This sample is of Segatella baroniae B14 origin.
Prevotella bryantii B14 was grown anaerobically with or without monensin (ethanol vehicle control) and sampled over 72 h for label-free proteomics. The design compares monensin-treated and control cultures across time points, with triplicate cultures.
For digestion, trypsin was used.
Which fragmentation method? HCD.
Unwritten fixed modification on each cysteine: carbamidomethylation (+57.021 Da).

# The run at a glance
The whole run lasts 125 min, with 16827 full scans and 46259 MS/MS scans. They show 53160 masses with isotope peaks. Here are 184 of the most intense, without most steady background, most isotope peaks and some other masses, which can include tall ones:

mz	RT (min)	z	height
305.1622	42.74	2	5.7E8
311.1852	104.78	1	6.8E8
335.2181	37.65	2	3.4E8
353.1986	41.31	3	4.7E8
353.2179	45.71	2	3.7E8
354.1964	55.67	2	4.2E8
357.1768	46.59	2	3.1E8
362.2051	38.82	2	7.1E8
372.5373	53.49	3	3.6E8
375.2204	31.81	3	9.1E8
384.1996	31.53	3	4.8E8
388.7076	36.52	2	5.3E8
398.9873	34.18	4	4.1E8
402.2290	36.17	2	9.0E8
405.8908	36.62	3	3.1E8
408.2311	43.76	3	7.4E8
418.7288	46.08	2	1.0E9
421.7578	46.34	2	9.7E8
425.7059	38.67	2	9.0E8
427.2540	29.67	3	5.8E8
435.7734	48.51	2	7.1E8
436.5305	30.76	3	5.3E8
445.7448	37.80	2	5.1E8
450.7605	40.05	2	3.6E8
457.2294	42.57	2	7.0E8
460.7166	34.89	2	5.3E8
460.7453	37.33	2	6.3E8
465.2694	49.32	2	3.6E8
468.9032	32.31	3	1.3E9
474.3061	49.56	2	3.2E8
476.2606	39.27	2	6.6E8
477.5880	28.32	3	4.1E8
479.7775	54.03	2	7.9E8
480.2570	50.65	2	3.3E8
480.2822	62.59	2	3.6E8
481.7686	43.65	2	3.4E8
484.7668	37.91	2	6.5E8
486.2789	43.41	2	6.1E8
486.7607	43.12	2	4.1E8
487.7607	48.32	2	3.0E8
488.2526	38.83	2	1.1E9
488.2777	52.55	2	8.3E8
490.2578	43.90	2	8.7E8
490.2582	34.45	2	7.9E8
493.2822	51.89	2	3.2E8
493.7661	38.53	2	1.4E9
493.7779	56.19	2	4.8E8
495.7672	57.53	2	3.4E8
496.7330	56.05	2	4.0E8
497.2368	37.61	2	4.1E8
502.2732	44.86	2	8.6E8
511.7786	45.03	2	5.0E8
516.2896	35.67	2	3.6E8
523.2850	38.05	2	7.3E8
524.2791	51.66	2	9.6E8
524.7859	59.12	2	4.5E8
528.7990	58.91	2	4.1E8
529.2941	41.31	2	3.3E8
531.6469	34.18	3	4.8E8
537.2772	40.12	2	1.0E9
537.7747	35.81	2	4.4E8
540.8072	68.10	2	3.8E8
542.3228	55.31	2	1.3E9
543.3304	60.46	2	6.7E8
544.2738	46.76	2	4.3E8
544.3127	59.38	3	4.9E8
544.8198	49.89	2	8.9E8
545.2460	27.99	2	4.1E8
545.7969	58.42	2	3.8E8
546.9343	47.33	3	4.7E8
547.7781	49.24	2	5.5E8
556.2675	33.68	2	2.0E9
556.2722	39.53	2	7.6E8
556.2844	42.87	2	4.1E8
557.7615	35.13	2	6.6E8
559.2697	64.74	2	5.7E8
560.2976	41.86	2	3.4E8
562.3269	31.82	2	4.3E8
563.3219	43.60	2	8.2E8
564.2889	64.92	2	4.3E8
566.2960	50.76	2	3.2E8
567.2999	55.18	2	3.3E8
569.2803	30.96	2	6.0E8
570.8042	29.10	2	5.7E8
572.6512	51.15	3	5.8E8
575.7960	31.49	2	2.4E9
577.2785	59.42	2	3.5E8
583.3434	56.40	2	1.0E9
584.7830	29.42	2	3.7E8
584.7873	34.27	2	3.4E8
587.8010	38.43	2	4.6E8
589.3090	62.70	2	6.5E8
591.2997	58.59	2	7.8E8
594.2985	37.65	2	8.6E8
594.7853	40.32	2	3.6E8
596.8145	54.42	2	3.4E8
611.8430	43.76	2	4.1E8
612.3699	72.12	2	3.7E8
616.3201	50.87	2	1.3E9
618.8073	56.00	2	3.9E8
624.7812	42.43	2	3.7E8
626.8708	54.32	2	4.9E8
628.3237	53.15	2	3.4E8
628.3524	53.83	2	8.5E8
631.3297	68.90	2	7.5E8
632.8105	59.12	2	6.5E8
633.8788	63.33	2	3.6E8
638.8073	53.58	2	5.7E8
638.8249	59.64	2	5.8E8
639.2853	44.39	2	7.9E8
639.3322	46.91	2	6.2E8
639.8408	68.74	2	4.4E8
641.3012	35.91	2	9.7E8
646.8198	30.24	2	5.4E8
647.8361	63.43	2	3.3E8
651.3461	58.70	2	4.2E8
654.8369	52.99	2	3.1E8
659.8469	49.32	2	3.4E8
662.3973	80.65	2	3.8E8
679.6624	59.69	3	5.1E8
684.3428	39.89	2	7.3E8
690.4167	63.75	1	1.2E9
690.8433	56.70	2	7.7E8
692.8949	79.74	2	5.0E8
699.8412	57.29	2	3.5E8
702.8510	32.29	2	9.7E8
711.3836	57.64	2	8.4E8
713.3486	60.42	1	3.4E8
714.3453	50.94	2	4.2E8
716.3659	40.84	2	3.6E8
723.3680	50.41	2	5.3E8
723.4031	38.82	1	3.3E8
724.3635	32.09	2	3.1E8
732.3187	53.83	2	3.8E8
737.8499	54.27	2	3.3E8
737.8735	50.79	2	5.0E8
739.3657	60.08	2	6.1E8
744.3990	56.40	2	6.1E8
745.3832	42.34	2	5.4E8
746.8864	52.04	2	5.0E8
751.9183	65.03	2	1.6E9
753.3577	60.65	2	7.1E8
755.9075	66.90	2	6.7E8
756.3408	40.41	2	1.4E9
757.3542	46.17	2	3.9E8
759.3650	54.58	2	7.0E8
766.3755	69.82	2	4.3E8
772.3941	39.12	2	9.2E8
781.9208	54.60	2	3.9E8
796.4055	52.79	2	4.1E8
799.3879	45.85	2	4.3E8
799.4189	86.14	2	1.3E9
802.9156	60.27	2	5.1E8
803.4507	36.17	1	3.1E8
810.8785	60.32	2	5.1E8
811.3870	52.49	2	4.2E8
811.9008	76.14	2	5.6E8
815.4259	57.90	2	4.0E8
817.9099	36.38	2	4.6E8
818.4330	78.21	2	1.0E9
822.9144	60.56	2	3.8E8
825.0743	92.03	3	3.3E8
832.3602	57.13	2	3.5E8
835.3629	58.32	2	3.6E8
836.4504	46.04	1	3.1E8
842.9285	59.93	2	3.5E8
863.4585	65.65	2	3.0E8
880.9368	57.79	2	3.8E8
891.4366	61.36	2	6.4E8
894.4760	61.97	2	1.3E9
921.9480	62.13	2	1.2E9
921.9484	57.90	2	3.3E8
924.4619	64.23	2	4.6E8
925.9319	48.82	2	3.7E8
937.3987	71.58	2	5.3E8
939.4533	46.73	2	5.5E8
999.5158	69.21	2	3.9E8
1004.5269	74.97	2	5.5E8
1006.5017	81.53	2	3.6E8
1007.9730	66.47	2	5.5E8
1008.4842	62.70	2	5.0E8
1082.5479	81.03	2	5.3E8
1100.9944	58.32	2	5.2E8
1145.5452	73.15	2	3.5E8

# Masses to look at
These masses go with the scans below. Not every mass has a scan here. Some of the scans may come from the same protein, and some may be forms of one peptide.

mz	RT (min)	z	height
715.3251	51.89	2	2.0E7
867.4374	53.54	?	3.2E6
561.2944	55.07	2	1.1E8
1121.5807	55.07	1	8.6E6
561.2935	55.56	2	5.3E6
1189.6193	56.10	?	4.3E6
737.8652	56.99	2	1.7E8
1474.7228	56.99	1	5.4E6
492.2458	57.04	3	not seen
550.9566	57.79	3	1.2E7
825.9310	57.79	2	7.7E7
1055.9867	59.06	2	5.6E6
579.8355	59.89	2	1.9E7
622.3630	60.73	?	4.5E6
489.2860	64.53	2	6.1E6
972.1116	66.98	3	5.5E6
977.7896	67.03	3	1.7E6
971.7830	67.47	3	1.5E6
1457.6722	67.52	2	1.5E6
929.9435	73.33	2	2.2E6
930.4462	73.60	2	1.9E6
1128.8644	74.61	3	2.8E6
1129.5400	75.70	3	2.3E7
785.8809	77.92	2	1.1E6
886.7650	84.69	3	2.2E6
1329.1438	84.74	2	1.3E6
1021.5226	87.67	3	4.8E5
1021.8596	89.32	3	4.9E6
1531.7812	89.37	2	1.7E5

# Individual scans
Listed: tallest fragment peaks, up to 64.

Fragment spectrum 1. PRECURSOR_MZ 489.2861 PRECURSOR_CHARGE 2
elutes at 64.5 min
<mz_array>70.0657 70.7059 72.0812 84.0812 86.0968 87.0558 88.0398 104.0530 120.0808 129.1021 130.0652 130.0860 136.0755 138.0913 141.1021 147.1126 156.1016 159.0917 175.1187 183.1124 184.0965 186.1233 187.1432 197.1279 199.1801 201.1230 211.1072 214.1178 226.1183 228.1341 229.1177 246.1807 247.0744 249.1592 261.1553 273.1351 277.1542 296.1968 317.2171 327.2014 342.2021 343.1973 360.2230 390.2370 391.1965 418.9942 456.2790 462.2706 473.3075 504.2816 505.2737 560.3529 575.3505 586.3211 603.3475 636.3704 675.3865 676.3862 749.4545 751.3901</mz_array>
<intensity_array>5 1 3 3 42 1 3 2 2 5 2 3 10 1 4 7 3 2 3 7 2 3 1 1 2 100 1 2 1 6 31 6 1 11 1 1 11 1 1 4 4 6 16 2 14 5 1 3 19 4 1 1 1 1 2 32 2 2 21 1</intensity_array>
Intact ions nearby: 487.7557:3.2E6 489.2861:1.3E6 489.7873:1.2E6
Ion assignments: y1+ +K at 147.1126, y2+ +V at 246.1807, y3+ +N at 360.2230, y4+ +I at 473.3075, y5+ +Y at 636.3704, y6+ +L at 749.4545, b2+ +DL at 229.1177, b3+ +L at 342.2021, y1-H2O+ at 129.1021, y1-NH3+ at 130.0860, y3-NH3+ at 343.1973, y4-NH3+ at 456.2790, b2-H2O+ at 211.1072, a1+ at 88.0398, a2+ at 201.1230, int(NV-CO) at 186.1233, int(NV) at 214.1178, int(IN) at 228.1341, int(LY-CO) at 249.1592, int(LY) at 277.1542, int(INV) at 327.2014, int(LLY) at 390.2370, int(YIN) at 391.1965, int(LYIN) at 504.2816, imm(V) at 72.0812, imm(K-NH3) at 84.0812, imm(L/I) at 86.0968, imm(N) at 87.0558, imm(Y) at 136.0755
Top candidate: DLLYINVK
Confidence: 99%

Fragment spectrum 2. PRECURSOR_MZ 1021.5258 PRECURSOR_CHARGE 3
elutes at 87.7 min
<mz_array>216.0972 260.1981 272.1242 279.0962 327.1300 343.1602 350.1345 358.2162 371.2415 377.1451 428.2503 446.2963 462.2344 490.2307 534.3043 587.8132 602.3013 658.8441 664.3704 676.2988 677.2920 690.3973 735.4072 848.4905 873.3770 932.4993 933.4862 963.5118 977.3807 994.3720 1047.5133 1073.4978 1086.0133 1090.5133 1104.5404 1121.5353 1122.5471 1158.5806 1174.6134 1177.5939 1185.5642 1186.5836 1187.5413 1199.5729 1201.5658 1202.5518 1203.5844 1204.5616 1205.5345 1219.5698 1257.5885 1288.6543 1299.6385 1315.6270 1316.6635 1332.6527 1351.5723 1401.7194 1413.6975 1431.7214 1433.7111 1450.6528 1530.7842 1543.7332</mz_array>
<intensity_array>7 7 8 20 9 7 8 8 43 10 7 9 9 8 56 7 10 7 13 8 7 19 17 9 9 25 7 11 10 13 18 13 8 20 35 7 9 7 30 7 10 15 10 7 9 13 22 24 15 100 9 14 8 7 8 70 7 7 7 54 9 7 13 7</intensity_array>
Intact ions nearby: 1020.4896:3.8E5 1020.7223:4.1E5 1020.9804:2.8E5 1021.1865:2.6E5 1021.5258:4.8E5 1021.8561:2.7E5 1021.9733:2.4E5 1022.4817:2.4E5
Ion assignments: y3+ +PVR at 371.2415, y4+ +Y at 534.3043, y6+ +GV at 690.3973, y8+ +NQ at 932.4993, y9+ +D at 1047.5133, y10+ +G at 1104.5404, y11+ +D at 1219.5698, y12+ +L at 1332.6527, y13+ +V at 1431.7214, y14+ +V at 1530.7842, b4+ at 377.1451, b5+ +L at 490.2307, b11+ at 1090.5133, b12+ +L at 1203.5844, b13+ +L at 1316.6635, y11-H2O+ at 1201.5658, y11-NH3+ at 1202.5518, y12-NH3+ at 1315.6270, y13-H2O+ at 1413.6975, b9-NH3+ at 873.3770, b11-NH3+ at 1073.4978, b12-NH3+ at 1186.5836, b13-NH3+ at 1299.6385, a5+ at 462.2344, int(TN) at 216.0972, int(LSQV) at 428.2503
Top candidate: GGFDLTNNASLLLSQVVLDGDNQGVYPVR with an M+1 precursor
Confidence: 99%

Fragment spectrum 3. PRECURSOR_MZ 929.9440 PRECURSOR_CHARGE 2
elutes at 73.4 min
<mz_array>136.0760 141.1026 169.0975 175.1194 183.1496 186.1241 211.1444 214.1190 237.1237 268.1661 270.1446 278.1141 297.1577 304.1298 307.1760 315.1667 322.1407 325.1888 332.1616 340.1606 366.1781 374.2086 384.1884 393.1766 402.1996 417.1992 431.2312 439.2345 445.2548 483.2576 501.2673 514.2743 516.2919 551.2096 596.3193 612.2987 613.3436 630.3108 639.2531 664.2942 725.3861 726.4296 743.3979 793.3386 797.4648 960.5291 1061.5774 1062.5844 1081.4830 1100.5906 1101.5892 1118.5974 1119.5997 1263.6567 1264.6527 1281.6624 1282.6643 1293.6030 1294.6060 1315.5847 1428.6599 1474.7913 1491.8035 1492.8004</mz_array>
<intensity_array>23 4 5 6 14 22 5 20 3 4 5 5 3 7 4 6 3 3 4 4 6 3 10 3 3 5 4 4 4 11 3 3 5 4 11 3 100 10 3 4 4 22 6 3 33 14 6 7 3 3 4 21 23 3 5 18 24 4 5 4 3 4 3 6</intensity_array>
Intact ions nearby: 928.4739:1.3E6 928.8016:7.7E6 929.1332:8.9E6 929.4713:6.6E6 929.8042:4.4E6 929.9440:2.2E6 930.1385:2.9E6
Ion assignments: y9+ at 1081.4830, y11+ +SF at 1315.5847, y12+ +I at 1428.6599, b3+ +YPA at 332.1616, b4+ +V at 431.2312, b6-H2O+ at 613.3436, int(PAV) at 268.1661, imm(Y) at 136.0760
Top candidate: YPAVISFTNNIMSNCK
Confidence: 70%
Probably mixed in: NVTSVEINGTYNPIYGTYAIPAGNVR, 3+, precursor 928.47. Ions: y1+ at 175.1194, b2+ at 214.1190, b3+ at 315.1667, b4+ at 402.1996, y4+ at 445.2548, b5+ at 501.2673, y5+ at 516.2919, b6+ at 630.3108, y7+ at 726.4296, b7+ at 743.3979, y8+ at 797.4648, y9+ at 960.5291, y10+ at 1061.5774, y11+ at 1118.5974, y12+ at 1281.6624, y14+ at 1491.8035

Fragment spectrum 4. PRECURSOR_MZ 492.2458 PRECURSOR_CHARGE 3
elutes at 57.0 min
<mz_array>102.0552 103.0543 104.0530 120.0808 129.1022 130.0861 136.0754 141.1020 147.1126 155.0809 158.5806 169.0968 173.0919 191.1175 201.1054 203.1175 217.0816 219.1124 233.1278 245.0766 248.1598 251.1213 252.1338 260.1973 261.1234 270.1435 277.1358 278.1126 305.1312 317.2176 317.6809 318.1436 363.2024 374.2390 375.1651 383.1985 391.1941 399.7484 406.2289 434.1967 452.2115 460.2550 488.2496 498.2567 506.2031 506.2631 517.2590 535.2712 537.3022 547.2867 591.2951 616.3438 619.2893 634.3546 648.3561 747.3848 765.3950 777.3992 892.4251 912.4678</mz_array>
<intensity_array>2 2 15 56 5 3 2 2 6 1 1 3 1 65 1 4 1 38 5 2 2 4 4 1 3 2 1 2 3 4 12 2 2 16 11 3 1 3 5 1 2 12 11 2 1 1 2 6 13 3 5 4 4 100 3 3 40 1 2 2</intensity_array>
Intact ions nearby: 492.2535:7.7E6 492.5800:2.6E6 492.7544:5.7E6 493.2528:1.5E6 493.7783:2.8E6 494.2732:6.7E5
Ion assignments: y1+ +K at 147.1126, y2+ +T at 248.1598, y4+ +SA at 406.2289, y5+ +E at 535.2712, y6+ +L at 648.3561, y7+ +E at 777.3992, y8+ +D at 892.4251, y1-H2O+ at 129.1022, y1-NH3+ at 130.0861, y5-H2O+ at 517.2590, b5-H2O+ at 452.2115, a1+ at 102.0552, a2+ at 173.0919, a3+ at 270.1435
Top candidate: EAPATIDELESATK
Confidence: 90%
Probably mixed in: AFMPYGGIK, 2+, precursor 492.25. Ions: b2+ at 219.1124, y2+ at 260.1973, y3+ at 317.2176, y4+ at 374.2390, y5+ at 537.3022, y6+ at 634.3546, y7+ at 765.3950, y8+ at 912.4678

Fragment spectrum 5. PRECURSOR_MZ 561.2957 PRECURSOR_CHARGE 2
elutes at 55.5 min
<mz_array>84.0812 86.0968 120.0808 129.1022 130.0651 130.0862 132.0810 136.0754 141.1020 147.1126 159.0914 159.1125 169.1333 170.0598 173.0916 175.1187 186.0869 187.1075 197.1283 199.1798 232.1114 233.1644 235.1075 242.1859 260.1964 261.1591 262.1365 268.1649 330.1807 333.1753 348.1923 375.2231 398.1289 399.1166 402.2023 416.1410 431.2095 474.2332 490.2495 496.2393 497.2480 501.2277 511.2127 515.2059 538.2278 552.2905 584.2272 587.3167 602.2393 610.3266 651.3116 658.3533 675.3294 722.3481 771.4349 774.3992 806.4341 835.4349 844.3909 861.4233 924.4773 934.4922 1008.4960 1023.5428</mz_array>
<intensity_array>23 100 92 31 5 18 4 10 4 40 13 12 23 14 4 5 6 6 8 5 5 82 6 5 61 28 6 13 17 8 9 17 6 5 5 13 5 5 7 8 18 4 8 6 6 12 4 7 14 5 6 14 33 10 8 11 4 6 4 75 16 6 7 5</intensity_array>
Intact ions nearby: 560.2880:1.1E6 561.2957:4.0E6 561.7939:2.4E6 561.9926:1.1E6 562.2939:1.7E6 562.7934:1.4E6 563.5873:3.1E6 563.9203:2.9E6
Ion assignments: y1+ +K at 147.1126, y2+ +I at 260.1964, y3+ +D at 375.2231, y4+ +D at 490.2495, y6+ +GQ at 675.3294, y7+ +V at 774.3992, y8+ +S at 861.4233, y9+ +F at 1008.4960, b2+ +LF at 261.1591, b3+ +S at 348.1923, y1-H2O+ at 129.1022, y1-NH3+ at 130.0862, y2-H2O+ at 242.1859, y9-NH3++ at 496.2393, b3-H2O+ at 330.1807, a2+ at 233.1644, precursor-H2O++ at 552.2905, int(SV-CO) at 159.1125, int(GQ) at 186.0869, int(SV) at 187.1075, int(FS) at 235.1075, int(GQDD) at 416.1410, imm(K-NH3) at 84.0812, imm(L/I) at 86.0968, imm(F) at 120.0808
Top candidate: LFSVGQDDIK
Confidence: 99%

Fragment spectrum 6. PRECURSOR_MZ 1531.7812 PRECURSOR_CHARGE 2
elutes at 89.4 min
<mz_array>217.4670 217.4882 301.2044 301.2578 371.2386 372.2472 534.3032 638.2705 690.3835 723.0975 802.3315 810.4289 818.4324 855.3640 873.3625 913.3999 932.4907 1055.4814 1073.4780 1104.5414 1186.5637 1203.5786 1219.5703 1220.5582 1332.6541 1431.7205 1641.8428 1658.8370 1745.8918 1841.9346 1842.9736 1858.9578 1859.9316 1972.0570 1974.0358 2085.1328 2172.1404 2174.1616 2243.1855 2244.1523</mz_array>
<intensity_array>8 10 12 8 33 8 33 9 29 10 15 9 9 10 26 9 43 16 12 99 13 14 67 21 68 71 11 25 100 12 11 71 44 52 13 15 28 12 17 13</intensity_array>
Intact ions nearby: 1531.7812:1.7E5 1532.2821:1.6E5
Ion assignments: y3+ +PVR at 371.2386, y4+ +Y at 534.3032, y6+ +GV at 690.3835, y8+ +NQ at 932.4907, y10+ +GD at 1104.5414, y11+ +D at 1219.5703, y12+ +L at 1332.6541, y13+ +V at 1431.7205, y15+ +QV at 1658.8370, y16+ +S at 1745.8918, y17+ +L at 1858.9578, y18+ +L at 1972.0570, y19+ +L at 2085.1328, y20+ +S at 2172.1404, y21+ +A at 2243.1855, b12+ at 1203.5786, b18+ at 1842.9736, b22+ at 2244.1523, y15-NH3+ at 1641.8428, y17-NH3+ at 1841.9346, b8-NH3+ at 802.3315, b9-NH3+ at 873.3625, b11-NH3+ at 1073.4780, b12-NH3+ at 1186.5637
Top candidate: GGFDLTNNASLLLSQVVLDGDNQGVYPVR with an M+1 precursor
Confidence: 98%

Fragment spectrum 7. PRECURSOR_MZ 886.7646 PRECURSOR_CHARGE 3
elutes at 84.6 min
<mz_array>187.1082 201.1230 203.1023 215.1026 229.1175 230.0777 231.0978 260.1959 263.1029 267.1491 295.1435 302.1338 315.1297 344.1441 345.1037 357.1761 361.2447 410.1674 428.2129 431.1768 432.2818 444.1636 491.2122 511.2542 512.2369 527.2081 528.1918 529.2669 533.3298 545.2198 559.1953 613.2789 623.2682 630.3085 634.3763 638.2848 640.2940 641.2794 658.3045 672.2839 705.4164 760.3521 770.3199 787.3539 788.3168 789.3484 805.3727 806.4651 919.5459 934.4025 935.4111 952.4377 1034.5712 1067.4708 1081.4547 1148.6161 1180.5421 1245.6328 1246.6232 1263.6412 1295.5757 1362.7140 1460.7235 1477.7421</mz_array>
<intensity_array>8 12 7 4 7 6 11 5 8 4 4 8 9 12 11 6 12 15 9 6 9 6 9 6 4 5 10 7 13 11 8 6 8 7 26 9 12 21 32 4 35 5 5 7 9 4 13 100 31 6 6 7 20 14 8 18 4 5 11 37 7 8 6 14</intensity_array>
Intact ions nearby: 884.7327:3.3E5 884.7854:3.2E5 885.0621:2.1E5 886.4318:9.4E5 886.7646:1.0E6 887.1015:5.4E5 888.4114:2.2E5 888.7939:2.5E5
Ion assignments: y2+ +LK at 260.1959, y3+ +T at 361.2447, y4+ +A at 432.2818, y5+ +T at 533.3298, y6+ +T at 634.3763, y7+ +A at 705.4164, y8+ +T at 806.4651, y9+ +I at 919.5459, y10+ +D at 1034.5712, y11+ +N at 1148.6161, y12+ +D at 1263.6412, y13+ +V at 1362.7140, y14+ +D at 1477.7421, b2+ +TE at 231.0978, b3+ +A at 302.1338, b4+ +E at 431.1768, b5+ +N at 545.2198, b6+ +I at 658.3045, b7+ +F at 805.3727, b8+ +F at 952.4377, b9+ +D at 1067.4708, b10+ +I at 1180.5421, b11+ +D at 1295.5757, y12-H2O+ at 1245.6328, y12-NH3+ at 1246.6232, y14-NH3+ at 1460.7235, b5-H2O+ at 527.2081, b5-NH3+ at 528.1918, b6-H2O+ at 640.2940, b6-NH3+ at 641.2794, b8-NH3+ at 935.4111, a2+ at 203.1023, a6+ at 630.3085, int(DV-CO) at 187.1082, int(DI-CO) at 201.1230, int(DV) at 215.1026, int(DI) at 229.1175, int(DN) at 230.0777, int(FD) at 263.1029, int(FF-CO) at 267.1491, int(FF) at 295.1435, int(AEN) at 315.1297, int(DID) at 344.1441, int(DND) at 345.1037, int(ENI) at 357.1761, int(AENI) at 428.2129, int(FDID) at 491.2122
Top candidate: TEAENIFFDIDVDNDITATTATLK with an M+1 precursor
Confidence: 99%

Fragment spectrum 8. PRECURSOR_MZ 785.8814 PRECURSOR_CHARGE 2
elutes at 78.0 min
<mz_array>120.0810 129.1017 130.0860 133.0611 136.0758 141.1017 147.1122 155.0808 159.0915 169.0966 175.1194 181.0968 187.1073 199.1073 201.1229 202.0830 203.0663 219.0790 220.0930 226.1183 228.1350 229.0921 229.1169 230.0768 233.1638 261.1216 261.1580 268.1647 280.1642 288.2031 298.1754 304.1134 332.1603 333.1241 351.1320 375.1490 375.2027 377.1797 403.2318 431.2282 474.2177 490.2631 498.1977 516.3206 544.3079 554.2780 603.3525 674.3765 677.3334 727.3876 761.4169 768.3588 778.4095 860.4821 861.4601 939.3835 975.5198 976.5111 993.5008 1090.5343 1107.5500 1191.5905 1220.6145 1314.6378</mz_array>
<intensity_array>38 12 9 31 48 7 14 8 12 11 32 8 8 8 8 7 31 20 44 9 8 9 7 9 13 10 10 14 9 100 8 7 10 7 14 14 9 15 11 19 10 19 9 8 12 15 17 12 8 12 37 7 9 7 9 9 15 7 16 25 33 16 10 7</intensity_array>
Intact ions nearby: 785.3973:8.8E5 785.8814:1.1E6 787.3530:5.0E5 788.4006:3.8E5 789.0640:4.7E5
Ion assignments: y1+ +N at 133.0611, y2+ +S at 220.0930, y3+ +M at 351.1320, b2+ +YP at 261.1216, b3+ +A at 332.1603, b4+ +V at 431.2282, b5+ +I at 544.3079, b7+ +SF at 778.4095, b9+ +TN at 993.5008, b10+ +N at 1107.5500, b11+ +I at 1220.6145, y2-H2O+ at 202.0830, y2-NH3+ at 203.0663, y3-H2O+ at 333.1241, b8-H2O+ at 861.4601, b10-NH3+ at 1090.5343, a4+ at 403.2318, int(PAV) at 268.1647, imm(F) at 120.0810, imm(Y) at 136.0758
Top candidate: YPAVISFTNNIMSN
Confidence: 99%

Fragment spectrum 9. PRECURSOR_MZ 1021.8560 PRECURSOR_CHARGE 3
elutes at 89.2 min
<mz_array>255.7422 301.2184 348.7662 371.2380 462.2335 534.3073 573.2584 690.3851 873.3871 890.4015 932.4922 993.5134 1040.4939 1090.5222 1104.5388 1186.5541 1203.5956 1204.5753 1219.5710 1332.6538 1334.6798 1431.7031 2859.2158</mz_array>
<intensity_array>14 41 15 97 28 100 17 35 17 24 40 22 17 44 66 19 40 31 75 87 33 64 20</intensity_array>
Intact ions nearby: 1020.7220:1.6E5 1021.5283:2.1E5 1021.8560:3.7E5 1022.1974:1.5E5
Ion assignments: y3+ +PVR at 371.2380, y4+ +Y at 534.3073, y6+ +GV at 690.3851, y8+ +NQ at 932.4922, y10+ +GD at 1104.5388, y11+ +D at 1219.5710, y12+ +L at 1332.6538, y13+ +V at 1431.7031, b9+ at 890.4015, b11+ +SL at 1090.5222, b12+ +L at 1203.5956, y25-NH3++ at 1334.6798, b6-H2O+ at 573.2584, b9-NH3+ at 873.3871, b12-NH3+ at 1186.5541
Top candidate: GGFDLTNNASLLLSQVVLDGDNQGVYPVR with an M+2 precursor
Confidence: 85%

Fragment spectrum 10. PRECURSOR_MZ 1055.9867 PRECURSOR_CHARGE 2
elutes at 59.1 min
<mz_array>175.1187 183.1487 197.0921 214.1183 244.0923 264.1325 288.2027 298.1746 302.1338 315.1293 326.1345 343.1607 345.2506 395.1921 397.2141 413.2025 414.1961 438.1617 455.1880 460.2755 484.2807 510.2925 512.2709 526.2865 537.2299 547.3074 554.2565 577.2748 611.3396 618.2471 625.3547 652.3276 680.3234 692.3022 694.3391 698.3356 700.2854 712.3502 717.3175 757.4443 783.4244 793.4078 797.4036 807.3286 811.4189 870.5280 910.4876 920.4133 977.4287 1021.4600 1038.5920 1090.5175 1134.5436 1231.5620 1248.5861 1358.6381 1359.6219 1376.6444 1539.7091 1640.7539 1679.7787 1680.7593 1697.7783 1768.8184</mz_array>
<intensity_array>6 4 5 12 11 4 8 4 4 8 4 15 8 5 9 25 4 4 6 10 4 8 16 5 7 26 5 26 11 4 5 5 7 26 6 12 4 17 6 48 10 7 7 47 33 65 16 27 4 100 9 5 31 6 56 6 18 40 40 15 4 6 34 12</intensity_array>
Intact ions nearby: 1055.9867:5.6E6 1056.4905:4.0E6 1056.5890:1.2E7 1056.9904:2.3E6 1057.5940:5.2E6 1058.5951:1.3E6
Ion assignments: y1+ +R at 175.1187, y2+ +L at 288.2027, y4+ +CE at 577.2748, y5+ +D at 692.3022, y6+ +D at 807.3286, y7+ +I at 920.4133, y8+ +T at 1021.4600, y9+ +I at 1134.5436, y10+ +N at 1248.5861, y11+ +Q at 1376.6444, y12+ +Y at 1539.7091, y13+ +T at 1640.7539, y14+ +G at 1697.7783, y15+ +A at 1768.8184, b2+ +VN at 214.1183, b3+ +E at 343.1607, b4+ +A at 414.1961, b9+ at 977.4287, b10+ +I at 1090.5175, y10-NH3+ at 1231.5620, y11-H2O+ at 1358.6381, y11-NH3+ at 1359.6219, y14-H2O+ at 1679.7787, y14-NH3+ at 1680.7593, b2-NH3+ at 197.0921, b3-NH3+ at 326.1345, b6-H2O+ at 554.2565, b7-H2O+ at 717.3175, int(NE) at 244.0923, int(NEA) at 315.1293
Top candidate: VNEAGTYQNITIDDCELR
Confidence: 99%

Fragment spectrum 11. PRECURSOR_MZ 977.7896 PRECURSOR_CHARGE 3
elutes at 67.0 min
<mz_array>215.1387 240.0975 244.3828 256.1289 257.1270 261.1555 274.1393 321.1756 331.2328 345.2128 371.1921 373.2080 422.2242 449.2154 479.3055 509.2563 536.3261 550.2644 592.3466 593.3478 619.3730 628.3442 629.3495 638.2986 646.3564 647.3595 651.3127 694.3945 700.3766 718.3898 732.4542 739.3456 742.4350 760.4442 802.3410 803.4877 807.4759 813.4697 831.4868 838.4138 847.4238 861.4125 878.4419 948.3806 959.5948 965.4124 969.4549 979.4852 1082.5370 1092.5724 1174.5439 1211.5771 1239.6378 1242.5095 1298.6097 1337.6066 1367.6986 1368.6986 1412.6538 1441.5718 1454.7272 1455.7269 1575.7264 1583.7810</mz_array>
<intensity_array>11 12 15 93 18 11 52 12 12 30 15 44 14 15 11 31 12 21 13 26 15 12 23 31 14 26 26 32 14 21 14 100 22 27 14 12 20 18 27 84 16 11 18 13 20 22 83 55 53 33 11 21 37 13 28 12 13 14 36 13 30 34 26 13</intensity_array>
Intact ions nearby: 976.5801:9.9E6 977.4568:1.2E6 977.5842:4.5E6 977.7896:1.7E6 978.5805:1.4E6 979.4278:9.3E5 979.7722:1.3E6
Ion assignments: y3+ +SSK at 321.1756, y4+ +T at 422.2242, y5+ +S at 509.2563, y6+ +E at 638.2986, y7+ +T at 739.3456, y8+ +V at 838.4138, y9+ +M at 969.4549, y10+ +L at 1082.5370, y11+ +E at 1211.5771, y12+ +S at 1298.6097, y13+ +N at 1412.6538, y14+ +Y at 1575.7264, b3+ +TTA at 274.1393, b4+ +V at 373.2080, b3-H2O+ at 256.1289, a4+ at 345.2128
Top candidate: TTAVP(+15.99)TFNNNNYYNSELMVTESTSSK with an M+3 precursor
Confidence: 90%

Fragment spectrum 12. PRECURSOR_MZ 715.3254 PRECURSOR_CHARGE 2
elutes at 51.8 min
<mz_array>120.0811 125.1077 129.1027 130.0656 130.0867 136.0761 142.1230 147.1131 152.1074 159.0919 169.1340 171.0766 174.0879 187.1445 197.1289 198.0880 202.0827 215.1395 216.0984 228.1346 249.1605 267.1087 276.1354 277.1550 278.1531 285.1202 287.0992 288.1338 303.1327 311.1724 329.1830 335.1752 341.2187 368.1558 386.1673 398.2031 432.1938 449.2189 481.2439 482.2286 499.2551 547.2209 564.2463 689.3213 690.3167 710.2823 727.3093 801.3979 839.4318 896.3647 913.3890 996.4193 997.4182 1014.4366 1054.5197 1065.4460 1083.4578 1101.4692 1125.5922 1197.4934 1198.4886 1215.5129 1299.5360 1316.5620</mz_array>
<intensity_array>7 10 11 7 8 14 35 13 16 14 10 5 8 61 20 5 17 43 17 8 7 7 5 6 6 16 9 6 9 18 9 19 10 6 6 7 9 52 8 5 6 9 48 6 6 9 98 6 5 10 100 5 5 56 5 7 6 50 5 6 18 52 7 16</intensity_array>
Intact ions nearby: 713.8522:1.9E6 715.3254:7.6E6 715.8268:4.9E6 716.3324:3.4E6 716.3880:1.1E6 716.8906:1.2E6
Ion assignments: y1+ +K at 147.1131, y2+ +M at 278.1531, y3+ +G at 335.1752, y4+ +N at 449.2189, y5+ +D at 564.2463, y6+ +Y at 727.3093, y7+ +W at 913.3890, y8+ +T at 1014.4366, y9+ +S at 1101.4692, y10+ +N at 1215.5129, y11+ +T at 1316.5620, b2+ +LT at 215.1395, b3+ +N at 329.1830, y1-H2O+ at 129.1027, y1-NH3+ at 130.0867, y4-NH3+ at 432.1938, y5-NH3+ at 547.2209, y6-NH3+ at 710.2823, y7-NH3+ at 896.3647, y8-H2O+ at 996.4193, y8-NH3+ at 997.4182, y9-H2O+ at 1083.4578, y10-H2O+ at 1197.4934, y10-NH3+ at 1198.4886, y11-NH3+ at 1299.5360, b2-H2O+ at 197.1289, b3-H2O+ at 311.1724, b4-H2O+ at 398.2031, b5-H2O+ at 499.2551, a2+ at 187.1445, int(NS-CO) at 174.0879, int(TN-H2O) at 198.0880, int(NS) at 202.0827, int(TN) at 216.0984, int(TNS-H2O) at 285.1202, int(DNG) at 287.0992, int(TW) at 288.1338, int(TNS) at 303.1327, imm(Y) at 136.0761, imm(W) at 159.0919
Top candidate: LTNSTWYDNGMK
Confidence: 99%

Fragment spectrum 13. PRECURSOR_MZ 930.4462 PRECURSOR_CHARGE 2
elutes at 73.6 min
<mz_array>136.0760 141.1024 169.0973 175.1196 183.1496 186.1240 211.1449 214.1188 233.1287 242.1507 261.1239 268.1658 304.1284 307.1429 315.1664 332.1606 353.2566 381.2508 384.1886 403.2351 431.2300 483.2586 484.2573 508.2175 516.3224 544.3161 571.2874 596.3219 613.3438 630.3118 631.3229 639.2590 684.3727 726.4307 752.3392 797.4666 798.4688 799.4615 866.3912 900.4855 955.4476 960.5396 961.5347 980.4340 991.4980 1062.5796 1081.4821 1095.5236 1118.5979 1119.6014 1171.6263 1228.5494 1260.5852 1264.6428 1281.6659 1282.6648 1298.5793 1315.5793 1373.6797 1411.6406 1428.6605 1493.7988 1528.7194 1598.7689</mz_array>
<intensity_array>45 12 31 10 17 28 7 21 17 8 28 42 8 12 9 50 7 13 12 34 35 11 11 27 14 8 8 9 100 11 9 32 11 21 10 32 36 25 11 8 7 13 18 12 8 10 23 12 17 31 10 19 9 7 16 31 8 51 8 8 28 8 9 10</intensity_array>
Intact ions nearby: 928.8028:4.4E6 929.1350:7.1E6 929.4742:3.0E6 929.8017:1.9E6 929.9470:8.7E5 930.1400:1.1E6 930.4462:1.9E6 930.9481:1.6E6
Ion assignments: y2+ +CK at 307.1429, y4+ +SN at 508.2175, y5+ +M at 639.2590, y6+ +I at 752.3392, y7+ +N at 866.3912, y8+ +N at 980.4340, y9+ +T at 1081.4821, y10+ +F at 1228.5494, y11+ +S at 1315.5793, y12+ +I at 1428.6605, y14+ +AV at 1598.7689, b2+ +YP at 261.1239, b3+ +A at 332.1606, b4+ +V at 431.2300, b5+ +I at 544.3161, y12-NH3+ at 1411.6406, b6-H2O+ at 613.3438, a2+ at 233.1287, a4+ at 403.2351, a5+ at 516.3224, int(PA-CO) at 141.1024, int(PA) at 169.0973, int(PAV) at 268.1658, int(PAVI) at 381.2508, imm(Y) at 136.0760
Top candidate: YPAVISFTNNIMSNCK with an M+1 precursor
Confidence: 99%

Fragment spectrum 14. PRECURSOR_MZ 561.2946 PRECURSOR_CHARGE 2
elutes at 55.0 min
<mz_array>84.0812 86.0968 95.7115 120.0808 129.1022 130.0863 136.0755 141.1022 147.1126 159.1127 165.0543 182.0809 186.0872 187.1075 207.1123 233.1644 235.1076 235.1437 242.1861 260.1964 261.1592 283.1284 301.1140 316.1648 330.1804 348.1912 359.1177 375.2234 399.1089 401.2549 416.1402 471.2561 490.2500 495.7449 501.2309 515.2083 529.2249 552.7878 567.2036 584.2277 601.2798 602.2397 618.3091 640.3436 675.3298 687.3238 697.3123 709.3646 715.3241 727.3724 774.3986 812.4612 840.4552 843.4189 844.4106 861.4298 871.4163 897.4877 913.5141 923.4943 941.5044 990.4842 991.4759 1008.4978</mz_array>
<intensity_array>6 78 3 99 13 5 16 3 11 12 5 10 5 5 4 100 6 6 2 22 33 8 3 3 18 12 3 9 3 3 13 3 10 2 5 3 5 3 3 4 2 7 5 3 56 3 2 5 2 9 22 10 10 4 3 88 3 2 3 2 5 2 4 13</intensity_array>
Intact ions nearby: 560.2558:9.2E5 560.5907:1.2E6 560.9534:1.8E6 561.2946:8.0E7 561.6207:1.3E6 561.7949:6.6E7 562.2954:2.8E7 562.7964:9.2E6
The same precursor as scan 5 and at about the same time. The peaks in common include that scan's y1+, y2+, y3+, y4+, y6+, y7+, y8+ and y9+.
Ion assignments: y1+ +K at 147.1126, y2+ +I at 260.1964, y3+ +D at 375.2234, y4+ +D at 490.2500, y5+ +Q at 618.3091, y6+ +G at 675.3298, y7+ +V at 774.3986, y8+ +S at 861.4298, y9+ +F at 1008.4978, b2+ +LF at 261.1592, b3+ +S at 348.1912, y1-H2O+ at 129.1022, y1-NH3+ at 130.0863, y2-H2O+ at 242.1861, y5-NH3+ at 601.2798, y8-H2O+ at 843.4189, y8-NH3+ at 844.4106, y9-H2O+ at 990.4842, y9-NH3+ at 991.4759, y9-H2O++ at 495.7449, b3-H2O+ at 330.1804, a2+ at 233.1644, int(SV-CO) at 159.1127, int(GQ) at 186.0872, int(SV) at 187.1075, int(FS-CO) at 207.1123, int(FS) at 235.1076, int(GQD) at 301.1140, int(QDD) at 359.1177, int(GQDD) at 416.1402, imm(K-NH3) at 84.0812, imm(L/I) at 86.0968, imm(F) at 120.0808
Top candidate: LFSVGQDDIK
Confidence: 99%

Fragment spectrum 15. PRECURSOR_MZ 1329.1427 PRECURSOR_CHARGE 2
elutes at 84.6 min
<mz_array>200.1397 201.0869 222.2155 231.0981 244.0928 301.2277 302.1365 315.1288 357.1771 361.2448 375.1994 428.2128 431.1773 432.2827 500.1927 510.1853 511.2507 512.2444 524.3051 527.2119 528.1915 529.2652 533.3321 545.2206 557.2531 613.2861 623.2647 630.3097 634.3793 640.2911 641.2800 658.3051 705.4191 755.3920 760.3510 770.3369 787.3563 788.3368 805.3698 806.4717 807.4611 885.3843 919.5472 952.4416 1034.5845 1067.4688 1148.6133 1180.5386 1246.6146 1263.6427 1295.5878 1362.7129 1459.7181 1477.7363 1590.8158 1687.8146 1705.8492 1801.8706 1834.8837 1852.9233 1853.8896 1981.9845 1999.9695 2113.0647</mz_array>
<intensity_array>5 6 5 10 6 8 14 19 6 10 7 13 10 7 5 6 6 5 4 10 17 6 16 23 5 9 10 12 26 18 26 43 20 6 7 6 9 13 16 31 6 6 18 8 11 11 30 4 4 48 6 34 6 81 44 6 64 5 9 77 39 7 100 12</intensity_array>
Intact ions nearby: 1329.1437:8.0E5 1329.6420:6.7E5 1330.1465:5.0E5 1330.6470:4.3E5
Ion assignments: y3+ +TLK at 361.2448, y4+ +A at 432.2827, y5+ +T at 533.3321, y6+ +T at 634.3793, y7+ +A at 705.4191, y8+ +T at 806.4717, y9+ +I at 919.5472, y10+ +D at 1034.5845, y11+ +N at 1148.6133, y12+ +D at 1263.6427, y13+ +V at 1362.7129, y14+ +D at 1477.7363, y15+ +I at 1590.8158, y16+ +D at 1705.8492, y17+ +F at 1852.9233, y18+ +F at 1999.9695, y19+ +I at 2113.0647, b2+ +TE at 231.0981, b3+ +A at 302.1365, b4+ +E at 431.1773, b5+ +N at 545.2206, b6+ +I at 658.3051, b7+ +F at 805.3698, b8+ +F at 952.4416, b9+ +D at 1067.4688, b10+ +I at 1180.5386, b11+ +D at 1295.5878, y12-NH3+ at 1246.6146, y14-H2O+ at 1459.7181, y16-H2O+ at 1687.8146, y17-H2O+ at 1834.8837, y18-H2O+ at 1981.9845, b5-H2O+ at 527.2119, b5-NH3+ at 528.1915, b6-H2O+ at 640.2911, b6-NH3+ at 641.2800, b7-H2O+ at 787.3563, b7-NH3+ at 788.3368, a6+ at 630.3097, int(EA) at 201.0869, int(EN) at 244.0928, int(AEN) at 315.1288, int(ENI) at 357.1771, int(AENI) at 428.2128
Top candidate: TEAENIFFDIDVDNDITATTATLK
Confidence: 99%

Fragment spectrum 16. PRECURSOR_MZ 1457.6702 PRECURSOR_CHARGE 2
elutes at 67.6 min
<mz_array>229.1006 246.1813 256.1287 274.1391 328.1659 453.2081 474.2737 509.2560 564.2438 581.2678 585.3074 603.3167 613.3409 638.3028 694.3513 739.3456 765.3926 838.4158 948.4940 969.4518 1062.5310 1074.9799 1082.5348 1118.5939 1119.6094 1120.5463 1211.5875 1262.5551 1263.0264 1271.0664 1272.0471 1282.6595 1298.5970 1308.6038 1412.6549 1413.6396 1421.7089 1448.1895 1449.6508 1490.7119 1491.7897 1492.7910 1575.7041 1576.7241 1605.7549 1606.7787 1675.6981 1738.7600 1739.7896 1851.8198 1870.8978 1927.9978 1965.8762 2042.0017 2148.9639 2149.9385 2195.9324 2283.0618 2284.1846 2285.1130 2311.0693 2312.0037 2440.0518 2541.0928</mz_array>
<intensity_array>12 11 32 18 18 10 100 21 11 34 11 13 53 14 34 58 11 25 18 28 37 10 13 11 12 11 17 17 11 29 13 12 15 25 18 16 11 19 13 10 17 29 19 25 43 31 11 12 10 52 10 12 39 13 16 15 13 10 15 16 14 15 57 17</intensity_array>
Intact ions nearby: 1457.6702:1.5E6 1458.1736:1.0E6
Ion assignments: y5+ at 509.2560, y6+ +E at 638.3028, y7+ +T at 739.3456, y8+ +V at 838.4158, y9+ +M at 969.4518, y10+ +L at 1082.5348, y11+ +E at 1211.5875, y12+ +S at 1298.5970, y13+ +N at 1412.6549, y14+ +Y at 1575.7041, y15+ +Y at 1738.7600, y19+ at 2195.9324, y22+ +PTF at 2541.0928, y22++ at 1271.0664, b3+ +TTA at 274.1391, y22-NH3++ at 1262.5551, b3-H2O+ at 256.1287
Top candidate: TTAVPTFNNN(+0.98)NYYNSELMVTESTSSK with an M+1 precursor
Confidence: 20%
Other possibilities: TTAVPTFNNNN(+0.98)YYNSELMVTESTSSK with an M+1 precursor (20%); TTAVPTFN(+0.98)NNNYYNSELMVTESTSSK with an M+1 precursor (20%); TTAVPTFNN(+0.98)NNYYNSELMVTESTSSK with an M+1 precursor (20%)

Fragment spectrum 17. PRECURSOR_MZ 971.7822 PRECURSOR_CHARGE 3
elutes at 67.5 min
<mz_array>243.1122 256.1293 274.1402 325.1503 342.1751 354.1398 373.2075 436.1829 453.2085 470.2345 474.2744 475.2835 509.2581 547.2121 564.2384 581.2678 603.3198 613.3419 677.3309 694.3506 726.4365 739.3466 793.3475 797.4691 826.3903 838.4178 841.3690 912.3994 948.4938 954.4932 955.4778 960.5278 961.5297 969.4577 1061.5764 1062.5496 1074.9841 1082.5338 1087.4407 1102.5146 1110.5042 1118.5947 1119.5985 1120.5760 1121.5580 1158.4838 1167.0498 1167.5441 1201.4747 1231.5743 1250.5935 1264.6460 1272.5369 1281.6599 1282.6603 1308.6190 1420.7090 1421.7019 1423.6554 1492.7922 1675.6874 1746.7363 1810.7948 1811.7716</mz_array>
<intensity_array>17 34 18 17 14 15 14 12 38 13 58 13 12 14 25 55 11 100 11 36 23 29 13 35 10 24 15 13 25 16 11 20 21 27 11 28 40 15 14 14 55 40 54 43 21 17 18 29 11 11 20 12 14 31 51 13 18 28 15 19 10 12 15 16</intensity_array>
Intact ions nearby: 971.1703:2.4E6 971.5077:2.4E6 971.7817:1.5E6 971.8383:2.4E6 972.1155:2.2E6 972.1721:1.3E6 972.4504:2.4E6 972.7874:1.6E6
Ion assignments: y5+ at 509.2581, y7+ +TE at 739.3466, y8+ +V at 838.4178, y9+ +M at 969.4577, y10+ +L at 1082.5338, b3+ +TTA at 274.1402, b4+ +V at 373.2075, b3-H2O+ at 256.1293
Top candidate: TTAVPTFNNNNYYNSELMVTESTSSK with an M+1 precursor
Confidence: 80%

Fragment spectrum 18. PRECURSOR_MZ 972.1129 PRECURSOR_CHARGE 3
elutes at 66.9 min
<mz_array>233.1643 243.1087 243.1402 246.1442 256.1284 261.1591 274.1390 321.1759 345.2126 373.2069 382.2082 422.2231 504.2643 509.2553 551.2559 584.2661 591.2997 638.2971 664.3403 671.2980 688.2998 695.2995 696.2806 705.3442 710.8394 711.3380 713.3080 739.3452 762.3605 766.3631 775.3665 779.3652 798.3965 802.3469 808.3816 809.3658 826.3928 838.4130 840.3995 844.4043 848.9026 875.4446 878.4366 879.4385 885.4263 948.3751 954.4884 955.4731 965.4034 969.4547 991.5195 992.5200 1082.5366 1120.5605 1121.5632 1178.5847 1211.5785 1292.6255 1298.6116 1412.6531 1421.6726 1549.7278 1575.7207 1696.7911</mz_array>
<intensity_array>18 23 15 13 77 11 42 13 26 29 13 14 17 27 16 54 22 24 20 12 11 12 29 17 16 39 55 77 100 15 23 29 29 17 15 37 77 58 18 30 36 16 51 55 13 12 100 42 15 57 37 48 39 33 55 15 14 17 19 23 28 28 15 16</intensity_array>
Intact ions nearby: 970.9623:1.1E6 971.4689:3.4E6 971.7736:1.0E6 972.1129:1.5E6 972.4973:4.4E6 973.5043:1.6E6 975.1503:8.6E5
Ion assignments: y3+ +SSK at 321.1759, y4+ +T at 422.2231, y5+ +S at 509.2553, y6+ +E at 638.2971, y7+ +T at 739.3452, y8+ +V at 838.4130, y9+ +M at 969.4547, y10+ +L at 1082.5366, y11+ +E at 1211.5785, y12+ +S at 1298.6116, y13+ +N at 1412.6531, y14+ +Y at 1575.7207, b3+ +TTA at 274.1390, b4+ +V at 373.2069, b3-H2O+ at 256.1284, a3+ at 246.1442, a4+ at 345.2126, int(PTFNNN) at 688.2998
Top candidate: TTAVPTFNNNNYYNSELMVTESTSSK with an M+2 precursor
Confidence: 70%
Other possibilities: TTAVPTFNNN(+0.98)NYYNSELMVTESTSSK with an M+1 precursor (5%); TTAVPTFN(+0.98)NNNYYNSELMVTESTSSK with an M+1 precursor (5%); TTAVPTFNN(+0.98)NNYYNSELMVTESTSSK with an M+1 precursor (5%)
The 1 Da shift has two readings: isotope or deamidation.

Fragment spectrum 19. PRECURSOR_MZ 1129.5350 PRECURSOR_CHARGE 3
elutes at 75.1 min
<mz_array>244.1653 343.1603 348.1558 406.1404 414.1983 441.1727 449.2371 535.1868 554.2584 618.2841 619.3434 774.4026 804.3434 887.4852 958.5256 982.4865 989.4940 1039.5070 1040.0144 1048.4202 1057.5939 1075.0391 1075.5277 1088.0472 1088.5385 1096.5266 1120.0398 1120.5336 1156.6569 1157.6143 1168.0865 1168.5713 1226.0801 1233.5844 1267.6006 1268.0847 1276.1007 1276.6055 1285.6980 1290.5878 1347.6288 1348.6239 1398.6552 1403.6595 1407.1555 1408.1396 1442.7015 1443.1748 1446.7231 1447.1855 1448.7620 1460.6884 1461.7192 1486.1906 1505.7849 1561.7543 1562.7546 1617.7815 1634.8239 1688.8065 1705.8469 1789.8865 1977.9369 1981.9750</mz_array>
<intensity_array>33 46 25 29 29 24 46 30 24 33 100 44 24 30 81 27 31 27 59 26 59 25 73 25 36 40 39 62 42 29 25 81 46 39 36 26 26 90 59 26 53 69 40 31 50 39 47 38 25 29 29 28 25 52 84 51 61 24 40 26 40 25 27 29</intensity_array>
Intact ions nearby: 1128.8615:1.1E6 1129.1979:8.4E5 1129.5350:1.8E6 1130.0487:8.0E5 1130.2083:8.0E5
Ion assignments: y5+ at 449.2371, y7+ +GI at 619.3434, y10+ +TFD at 982.4865, y11+ +N at 1096.5266, y12+ +H at 1233.5844, y13+ +N at 1347.6288, y14+ +I at 1460.6884, y15+ +T at 1561.7543, y17+ +N(+0.98)I at 1789.8865, y19+ +ST at 1977.9369, y19++ at 989.4940, y20++ +T at 1040.0144, y21++ +A at 1075.5277, y22++ +W at 1168.5713, y23++ +D at 1226.0801, y24++ +T at 1276.6055, y26++ +NF at 1407.1555, y27++ +A at 1442.7015, y28++ +S at 1486.1906, b3+ +IDN at 343.1603, b4+ +A at 414.1983, y24-H2O++ at 1267.6006, y24-NH3++ at 1268.0847, y26-NH3++ at 1398.6552, b6-H2O+ at 554.2584, y13+ 13C at 1348.6239, y15+ 13C at 1562.7546
Top candidate: IDNASANFTDWATSTN(+0.98)ITINHNTFDGIGSSAK with an M+2 precursor
Confidence: 65%
Other possibilities: IDNASANFTDWATSTNITIN(+0.98)HNTFDGIGSSAK with an M+2 precursor (25%)

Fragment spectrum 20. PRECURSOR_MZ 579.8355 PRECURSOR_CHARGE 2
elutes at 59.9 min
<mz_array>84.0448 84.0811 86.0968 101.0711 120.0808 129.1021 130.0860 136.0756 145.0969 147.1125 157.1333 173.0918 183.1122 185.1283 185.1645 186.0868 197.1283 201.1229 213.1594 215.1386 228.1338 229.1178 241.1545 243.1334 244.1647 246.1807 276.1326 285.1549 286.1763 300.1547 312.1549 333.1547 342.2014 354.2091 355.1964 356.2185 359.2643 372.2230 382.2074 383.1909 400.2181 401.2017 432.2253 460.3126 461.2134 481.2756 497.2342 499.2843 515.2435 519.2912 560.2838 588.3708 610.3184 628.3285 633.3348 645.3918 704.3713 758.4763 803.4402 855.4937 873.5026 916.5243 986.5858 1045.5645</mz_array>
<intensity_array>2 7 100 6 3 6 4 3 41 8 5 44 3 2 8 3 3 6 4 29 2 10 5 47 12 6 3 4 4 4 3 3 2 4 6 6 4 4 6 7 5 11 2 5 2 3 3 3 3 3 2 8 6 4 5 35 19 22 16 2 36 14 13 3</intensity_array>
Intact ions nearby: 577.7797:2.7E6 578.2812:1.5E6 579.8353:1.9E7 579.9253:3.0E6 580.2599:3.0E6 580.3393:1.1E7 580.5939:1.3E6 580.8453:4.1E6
Ion assignments: y1+ +K at 147.1125, y2+ +V at 246.1807, y3+ +L at 359.2643, y4+ +T at 460.3126, y6+ +GA at 588.3708, y7+ +G at 645.3918, y8+ +L at 758.4763, y9+ +D at 873.5026, y10+ +I at 986.5858, b2+ +TA at 173.0918, b3+ +I at 286.1763, b4+ +D at 401.2017, b7+ +LGG at 628.3285, y1-H2O+ at 129.1021, y1-NH3+ at 130.0860, y9-H2O+ at 855.4937, b4-H2O+ at 383.1909, b7-H2O+ at 610.3184, a2+ at 145.0969, int(AI-CO) at 157.1333, int(AI) at 185.1283, int(LV-CO) at 185.1645, int(GGA) at 186.0868, int(TL-H2O) at 197.1283, int(ID-CO) at 201.1229, int(LV) at 213.1594, int(TL) at 215.1386, int(LGG) at 228.1338, int(ID) at 229.1178, int(AID) at 300.1547, int(IDL) at 342.2014, imm(K-NH3) at 84.0811, imm(L/I) at 86.0968
Top candidate: TAIDLGGATLVK
Confidence: 90%

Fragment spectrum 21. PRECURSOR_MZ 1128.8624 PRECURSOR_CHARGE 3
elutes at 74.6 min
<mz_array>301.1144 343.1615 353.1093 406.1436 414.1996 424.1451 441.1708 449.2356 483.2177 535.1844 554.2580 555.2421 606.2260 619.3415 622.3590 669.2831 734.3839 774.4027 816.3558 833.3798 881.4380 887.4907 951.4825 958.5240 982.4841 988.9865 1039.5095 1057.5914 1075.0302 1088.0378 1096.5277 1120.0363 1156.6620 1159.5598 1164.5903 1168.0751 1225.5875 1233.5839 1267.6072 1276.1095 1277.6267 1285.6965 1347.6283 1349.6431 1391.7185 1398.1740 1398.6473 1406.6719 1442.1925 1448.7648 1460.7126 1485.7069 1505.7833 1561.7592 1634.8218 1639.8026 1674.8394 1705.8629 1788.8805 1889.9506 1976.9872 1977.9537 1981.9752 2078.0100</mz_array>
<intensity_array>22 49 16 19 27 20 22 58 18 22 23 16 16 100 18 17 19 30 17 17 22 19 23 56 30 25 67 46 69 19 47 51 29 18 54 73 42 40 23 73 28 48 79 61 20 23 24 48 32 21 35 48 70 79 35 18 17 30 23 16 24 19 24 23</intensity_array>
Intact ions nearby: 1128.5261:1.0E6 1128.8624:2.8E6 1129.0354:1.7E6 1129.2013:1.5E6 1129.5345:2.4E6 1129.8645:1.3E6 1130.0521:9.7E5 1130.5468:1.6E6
Ion assignments: y5+ at 449.2356, y7+ +GI at 619.3415, y9+ +FD at 881.4380, y10+ +T at 982.4841, y11+ +N at 1096.5277, y12+ +H at 1233.5839, y13+ +N at 1347.6283, y14+ +I at 1460.7126, y15+ +T at 1561.7592, y16+ +I at 1674.8394, y17+ +N at 1788.8805, y18+ +T at 1889.9506, y19+ +S at 1976.9872, y19++ at 988.9865, y20+ +T at 2078.0100, y20++ at 1039.5095, y21++ +A at 1075.0302, y22++ +W at 1168.0751, y23++ +D at 1225.5875, y24++ +T at 1276.1095, y25++ +F at 1349.6431, y26++ +N at 1406.6719, y27++ +A at 1442.1925, y28++ +S at 1485.7069, b3+ +IDN at 343.1615, b4+ +A at 414.1996, b8+ at 833.3798, y22-NH3++ at 1159.5598, y24-NH3++ at 1267.6072, b5-H2O+ at 483.2177, b6-H2O+ at 554.2580, b6-NH3+ at 555.2421, b7-NH3+ at 669.2831, b8-NH3+ at 816.3558, int(DNA) at 301.1144
Top candidate: IDNASANFTDWATSTNITINHNTFDGIGSSAK with an M+1 precursor
Confidence: 99%

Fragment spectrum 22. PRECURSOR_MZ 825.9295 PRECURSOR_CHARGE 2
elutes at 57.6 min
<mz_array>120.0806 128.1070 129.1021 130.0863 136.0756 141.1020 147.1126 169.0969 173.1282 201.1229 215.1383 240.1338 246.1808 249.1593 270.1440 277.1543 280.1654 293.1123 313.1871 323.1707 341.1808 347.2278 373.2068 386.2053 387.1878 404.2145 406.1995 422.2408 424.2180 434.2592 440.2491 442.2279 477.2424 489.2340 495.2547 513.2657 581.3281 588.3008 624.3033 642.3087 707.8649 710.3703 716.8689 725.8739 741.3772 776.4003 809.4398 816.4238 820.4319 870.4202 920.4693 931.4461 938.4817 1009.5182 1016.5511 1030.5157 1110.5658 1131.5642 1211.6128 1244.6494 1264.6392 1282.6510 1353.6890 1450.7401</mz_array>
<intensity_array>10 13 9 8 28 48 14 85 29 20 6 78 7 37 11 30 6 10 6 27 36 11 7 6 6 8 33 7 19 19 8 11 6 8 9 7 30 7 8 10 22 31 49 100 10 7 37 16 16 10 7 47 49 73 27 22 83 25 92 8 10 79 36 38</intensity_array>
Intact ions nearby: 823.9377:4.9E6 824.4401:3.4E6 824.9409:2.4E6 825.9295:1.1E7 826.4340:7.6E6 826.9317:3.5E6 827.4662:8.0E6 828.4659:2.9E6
Ion assignments: y1+ +K at 147.1126, y2+ +V at 246.1808, y3+ +T at 347.2278, y4+ +S at 434.2592, y5+ +F at 581.3281, y6+ +E at 710.3703, y7+ +V at 809.4398, y8+ +E at 938.4817, y9+ +A at 1009.5182, y10+ +T at 1110.5658, y11+ +T at 1211.6128, y12+ +A at 1282.6510, y13+ +A at 1353.6890, y14+ +P at 1450.7401, y14++ at 725.8739, y15++ +T at 776.4003, b2+ +VT at 201.1229, b5+ +PAA at 440.2491, y1-H2O+ at 129.1021, y1-NH3+ at 130.0863, y8-H2O+ at 920.4693, y12-H2O+ at 1264.6392, y14-H2O++ at 716.8689, b3-H2O+ at 280.1654, b5-H2O+ at 422.2408, a2+ at 173.1282, int(PA-CO) at 141.1020, int(PA) at 169.0969, int(PAA) at 240.1338, int(TPA) at 270.1440, int(TPAA) at 341.1808, int(PAATT) at 442.2279, int(PAATTA) at 513.2657, imm(F) at 120.0806
Top candidate: VTPAATTAEVEFSTVK
Confidence: 99%

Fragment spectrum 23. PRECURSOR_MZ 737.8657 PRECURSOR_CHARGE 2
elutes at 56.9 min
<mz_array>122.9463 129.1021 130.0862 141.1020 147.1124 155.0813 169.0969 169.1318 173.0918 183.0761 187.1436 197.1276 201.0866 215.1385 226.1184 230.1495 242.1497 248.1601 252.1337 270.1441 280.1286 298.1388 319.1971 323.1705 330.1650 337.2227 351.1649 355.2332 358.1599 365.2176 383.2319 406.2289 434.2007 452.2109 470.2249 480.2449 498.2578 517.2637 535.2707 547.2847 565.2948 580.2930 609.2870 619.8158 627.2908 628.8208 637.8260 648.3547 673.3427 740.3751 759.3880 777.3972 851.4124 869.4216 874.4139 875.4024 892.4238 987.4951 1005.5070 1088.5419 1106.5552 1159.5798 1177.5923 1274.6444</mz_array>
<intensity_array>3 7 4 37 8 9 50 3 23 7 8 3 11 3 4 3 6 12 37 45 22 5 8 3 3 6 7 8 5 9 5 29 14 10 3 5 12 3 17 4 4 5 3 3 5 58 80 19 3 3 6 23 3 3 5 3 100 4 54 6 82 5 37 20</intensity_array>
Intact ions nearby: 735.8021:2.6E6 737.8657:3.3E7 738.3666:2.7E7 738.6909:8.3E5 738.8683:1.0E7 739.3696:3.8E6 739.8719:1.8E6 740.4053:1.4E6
Same neutral mass as scan 4, in a different charge state and at about the same time. Recurring here: that scan's y1+, y2+, y4+, y5+, y6+, y7+ and y8+.
Ion assignments: y1+ +K at 147.1124, y2+ +T at 248.1601, y3+ +A at 319.1971, y4+ +S at 406.2289, y5+ +E at 535.2707, y6+ +L at 648.3547, y7+ +E at 777.3972, y8+ +D at 892.4238, y9+ +I at 1005.5070, y10+ +T at 1106.5552, y11+ +A at 1177.5923, y12+ +P at 1274.6444, y12++ at 637.8260, y13++ +A at 673.3427, b2+ +EA at 201.0866, b3+ +P at 298.1388, b5+ +AT at 470.2249, y1-H2O+ at 129.1021, y1-NH3+ at 130.0862, y2-H2O+ at 230.1495, y5-H2O+ at 517.2637, y7-H2O+ at 759.3880, y8-H2O+ at 874.4139, y8-NH3+ at 875.4024, y9-H2O+ at 987.4951, y10-H2O+ at 1088.5419, y11-H2O+ at 1159.5798, y11-H2O++ at 580.2930, y12-H2O++ at 628.8208, b2-H2O+ at 183.0761, b3-H2O+ at 280.1286, b4-H2O+ at 351.1649, b5-H2O+ at 452.2109, b6-H2O+ at 565.2948, a2+ at 173.0918, a3+ at 270.1441, int(AP-CO) at 141.1020, int(AP) at 169.0969, int(TI-CO) at 187.1436, int(TI-H2O) at 197.1276, int(TI) at 215.1385, int(TID) at 330.1650, int(IDE) at 358.1599, int(PATID) at 498.2578
Top candidate: EAPATIDELESATK
Confidence: 99%

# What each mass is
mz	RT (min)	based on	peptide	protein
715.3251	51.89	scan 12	LTNSTWYDNGMK	Putative fibronectin, type III domain protein (D8DZJ8)
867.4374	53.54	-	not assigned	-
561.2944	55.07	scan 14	LFSVGQDDIK	Putative fibronectin, type III domain protein (D8DZJ8)
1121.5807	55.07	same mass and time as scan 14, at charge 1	LFSVGQDDIK	Putative fibronectin, type III domain protein (D8DZJ8)
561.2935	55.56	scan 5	LFSVGQDDIK	Putative fibronectin, type III domain protein (D8DZJ8)
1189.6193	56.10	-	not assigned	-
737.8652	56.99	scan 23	EAPATIDELESATK	Putative fibronectin, type III domain protein (D8DZJ8)
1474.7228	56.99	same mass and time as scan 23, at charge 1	EAPATIDELESATK	Putative fibronectin, type III domain protein (D8DZJ8)
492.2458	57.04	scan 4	EAPATIDELESATK	Putative fibronectin, type III domain protein (D8DZJ8)
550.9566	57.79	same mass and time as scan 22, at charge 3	VTPAATTAEVEFSTVK	Putative fibronectin, type III domain protein (D8DZJ8)
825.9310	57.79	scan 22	VTPAATTAEVEFSTVK	Putative fibronectin, type III domain protein (D8DZJ8)
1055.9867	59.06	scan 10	VNEAGTYQNITIDDCELR	Putative fibronectin, type III domain protein (D8DZJ8)
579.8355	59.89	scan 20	TAIDLGGATLVK	Putative fibronectin, type III domain protein (D8DZJ8)
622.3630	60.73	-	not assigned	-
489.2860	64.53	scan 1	DLLYINVK	Putative fibronectin, type III domain protein (D8DZJ8)
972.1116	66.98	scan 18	TTAVPTFNNNNYYNSELMVTESTSSK with an M+2 precursor (uncertain)	Putative fibronectin, type III domain protein (D8DZJ8)
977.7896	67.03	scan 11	TTAVP(+15.99)TFNNNNYYNSELMVTESTSSK with an M+3 precursor	Putative fibronectin, type III domain protein (D8DZJ8)
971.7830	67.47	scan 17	TTAVPTFNNNNYYNSELMVTESTSSK with an M+1 precursor (uncertain)	Putative fibronectin, type III domain protein (D8DZJ8), if the peptide is right
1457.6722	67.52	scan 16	TTAVPTFNNN(+0.98)NYYNSELMVTESTSSK with an M+1 precursor (only a guess)	Putative fibronectin, type III domain protein (D8DZJ8), if the peptide is right
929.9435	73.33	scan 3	YPAVISFTNNIMSNCK (uncertain)	Putative fibronectin, type III domain protein (D8DZJ8), if the peptide is right
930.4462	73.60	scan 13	YPAVISFTNNIMSNCK with an M+1 precursor	Putative fibronectin, type III domain protein (D8DZJ8)
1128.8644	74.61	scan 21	IDNASANFTDWATSTNITINHNTFDGIGSSAK with an M+1 precursor	Putative fibronectin, type III domain protein (D8DZJ8)
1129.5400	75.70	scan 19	IDNASANFTDWATSTN(+0.98)ITINHNTFDGIGSSAK with an M+2 precursor (uncertain)	Putative fibronectin, type III domain protein (D8DZJ8)
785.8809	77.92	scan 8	YPAVISFTNNIMSN	Putative fibronectin, type III domain protein (D8DZJ8)
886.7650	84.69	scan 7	TEAENIFFDIDVDNDITATTATLK with an M+1 precursor	Putative fibronectin, type III domain protein (D8DZJ8)
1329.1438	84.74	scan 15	TEAENIFFDIDVDNDITATTATLK	Putative fibronectin, type III domain protein (D8DZJ8)
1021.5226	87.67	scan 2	GGFDLTNNASLLLSQVVLDGDNQGVYPVR with an M+1 precursor	Putative fibronectin, type III domain protein (D8DZJ8)
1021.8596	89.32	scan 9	GGFDLTNNASLLLSQVVLDGDNQGVYPVR with an M+2 precursor	Putative fibronectin, type III domain protein (D8DZJ8)
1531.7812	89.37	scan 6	GGFDLTNNASLLLSQVVLDGDNQGVYPVR with an M+1 precursor	Putative fibronectin, type III domain protein (D8DZJ8)

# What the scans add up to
- Scans 1, 2, 4, 5, 6, 7, 8, 9, 10, 11, 12, 13, 14, 15, 18, 19, 20, 21, 22 and 23: 13 peptides of Putative fibronectin, type III domain protein (PBR_0604, D8DZJ8, Segatella baroniae). These scans cover residues 40-65, 94-107, 133-156, 214-225, 283-329, 334-341, 376-387, 392-423, 430-445 and 453-478 of its 516 residues. Scans 3, 16 and 17 may belong here too.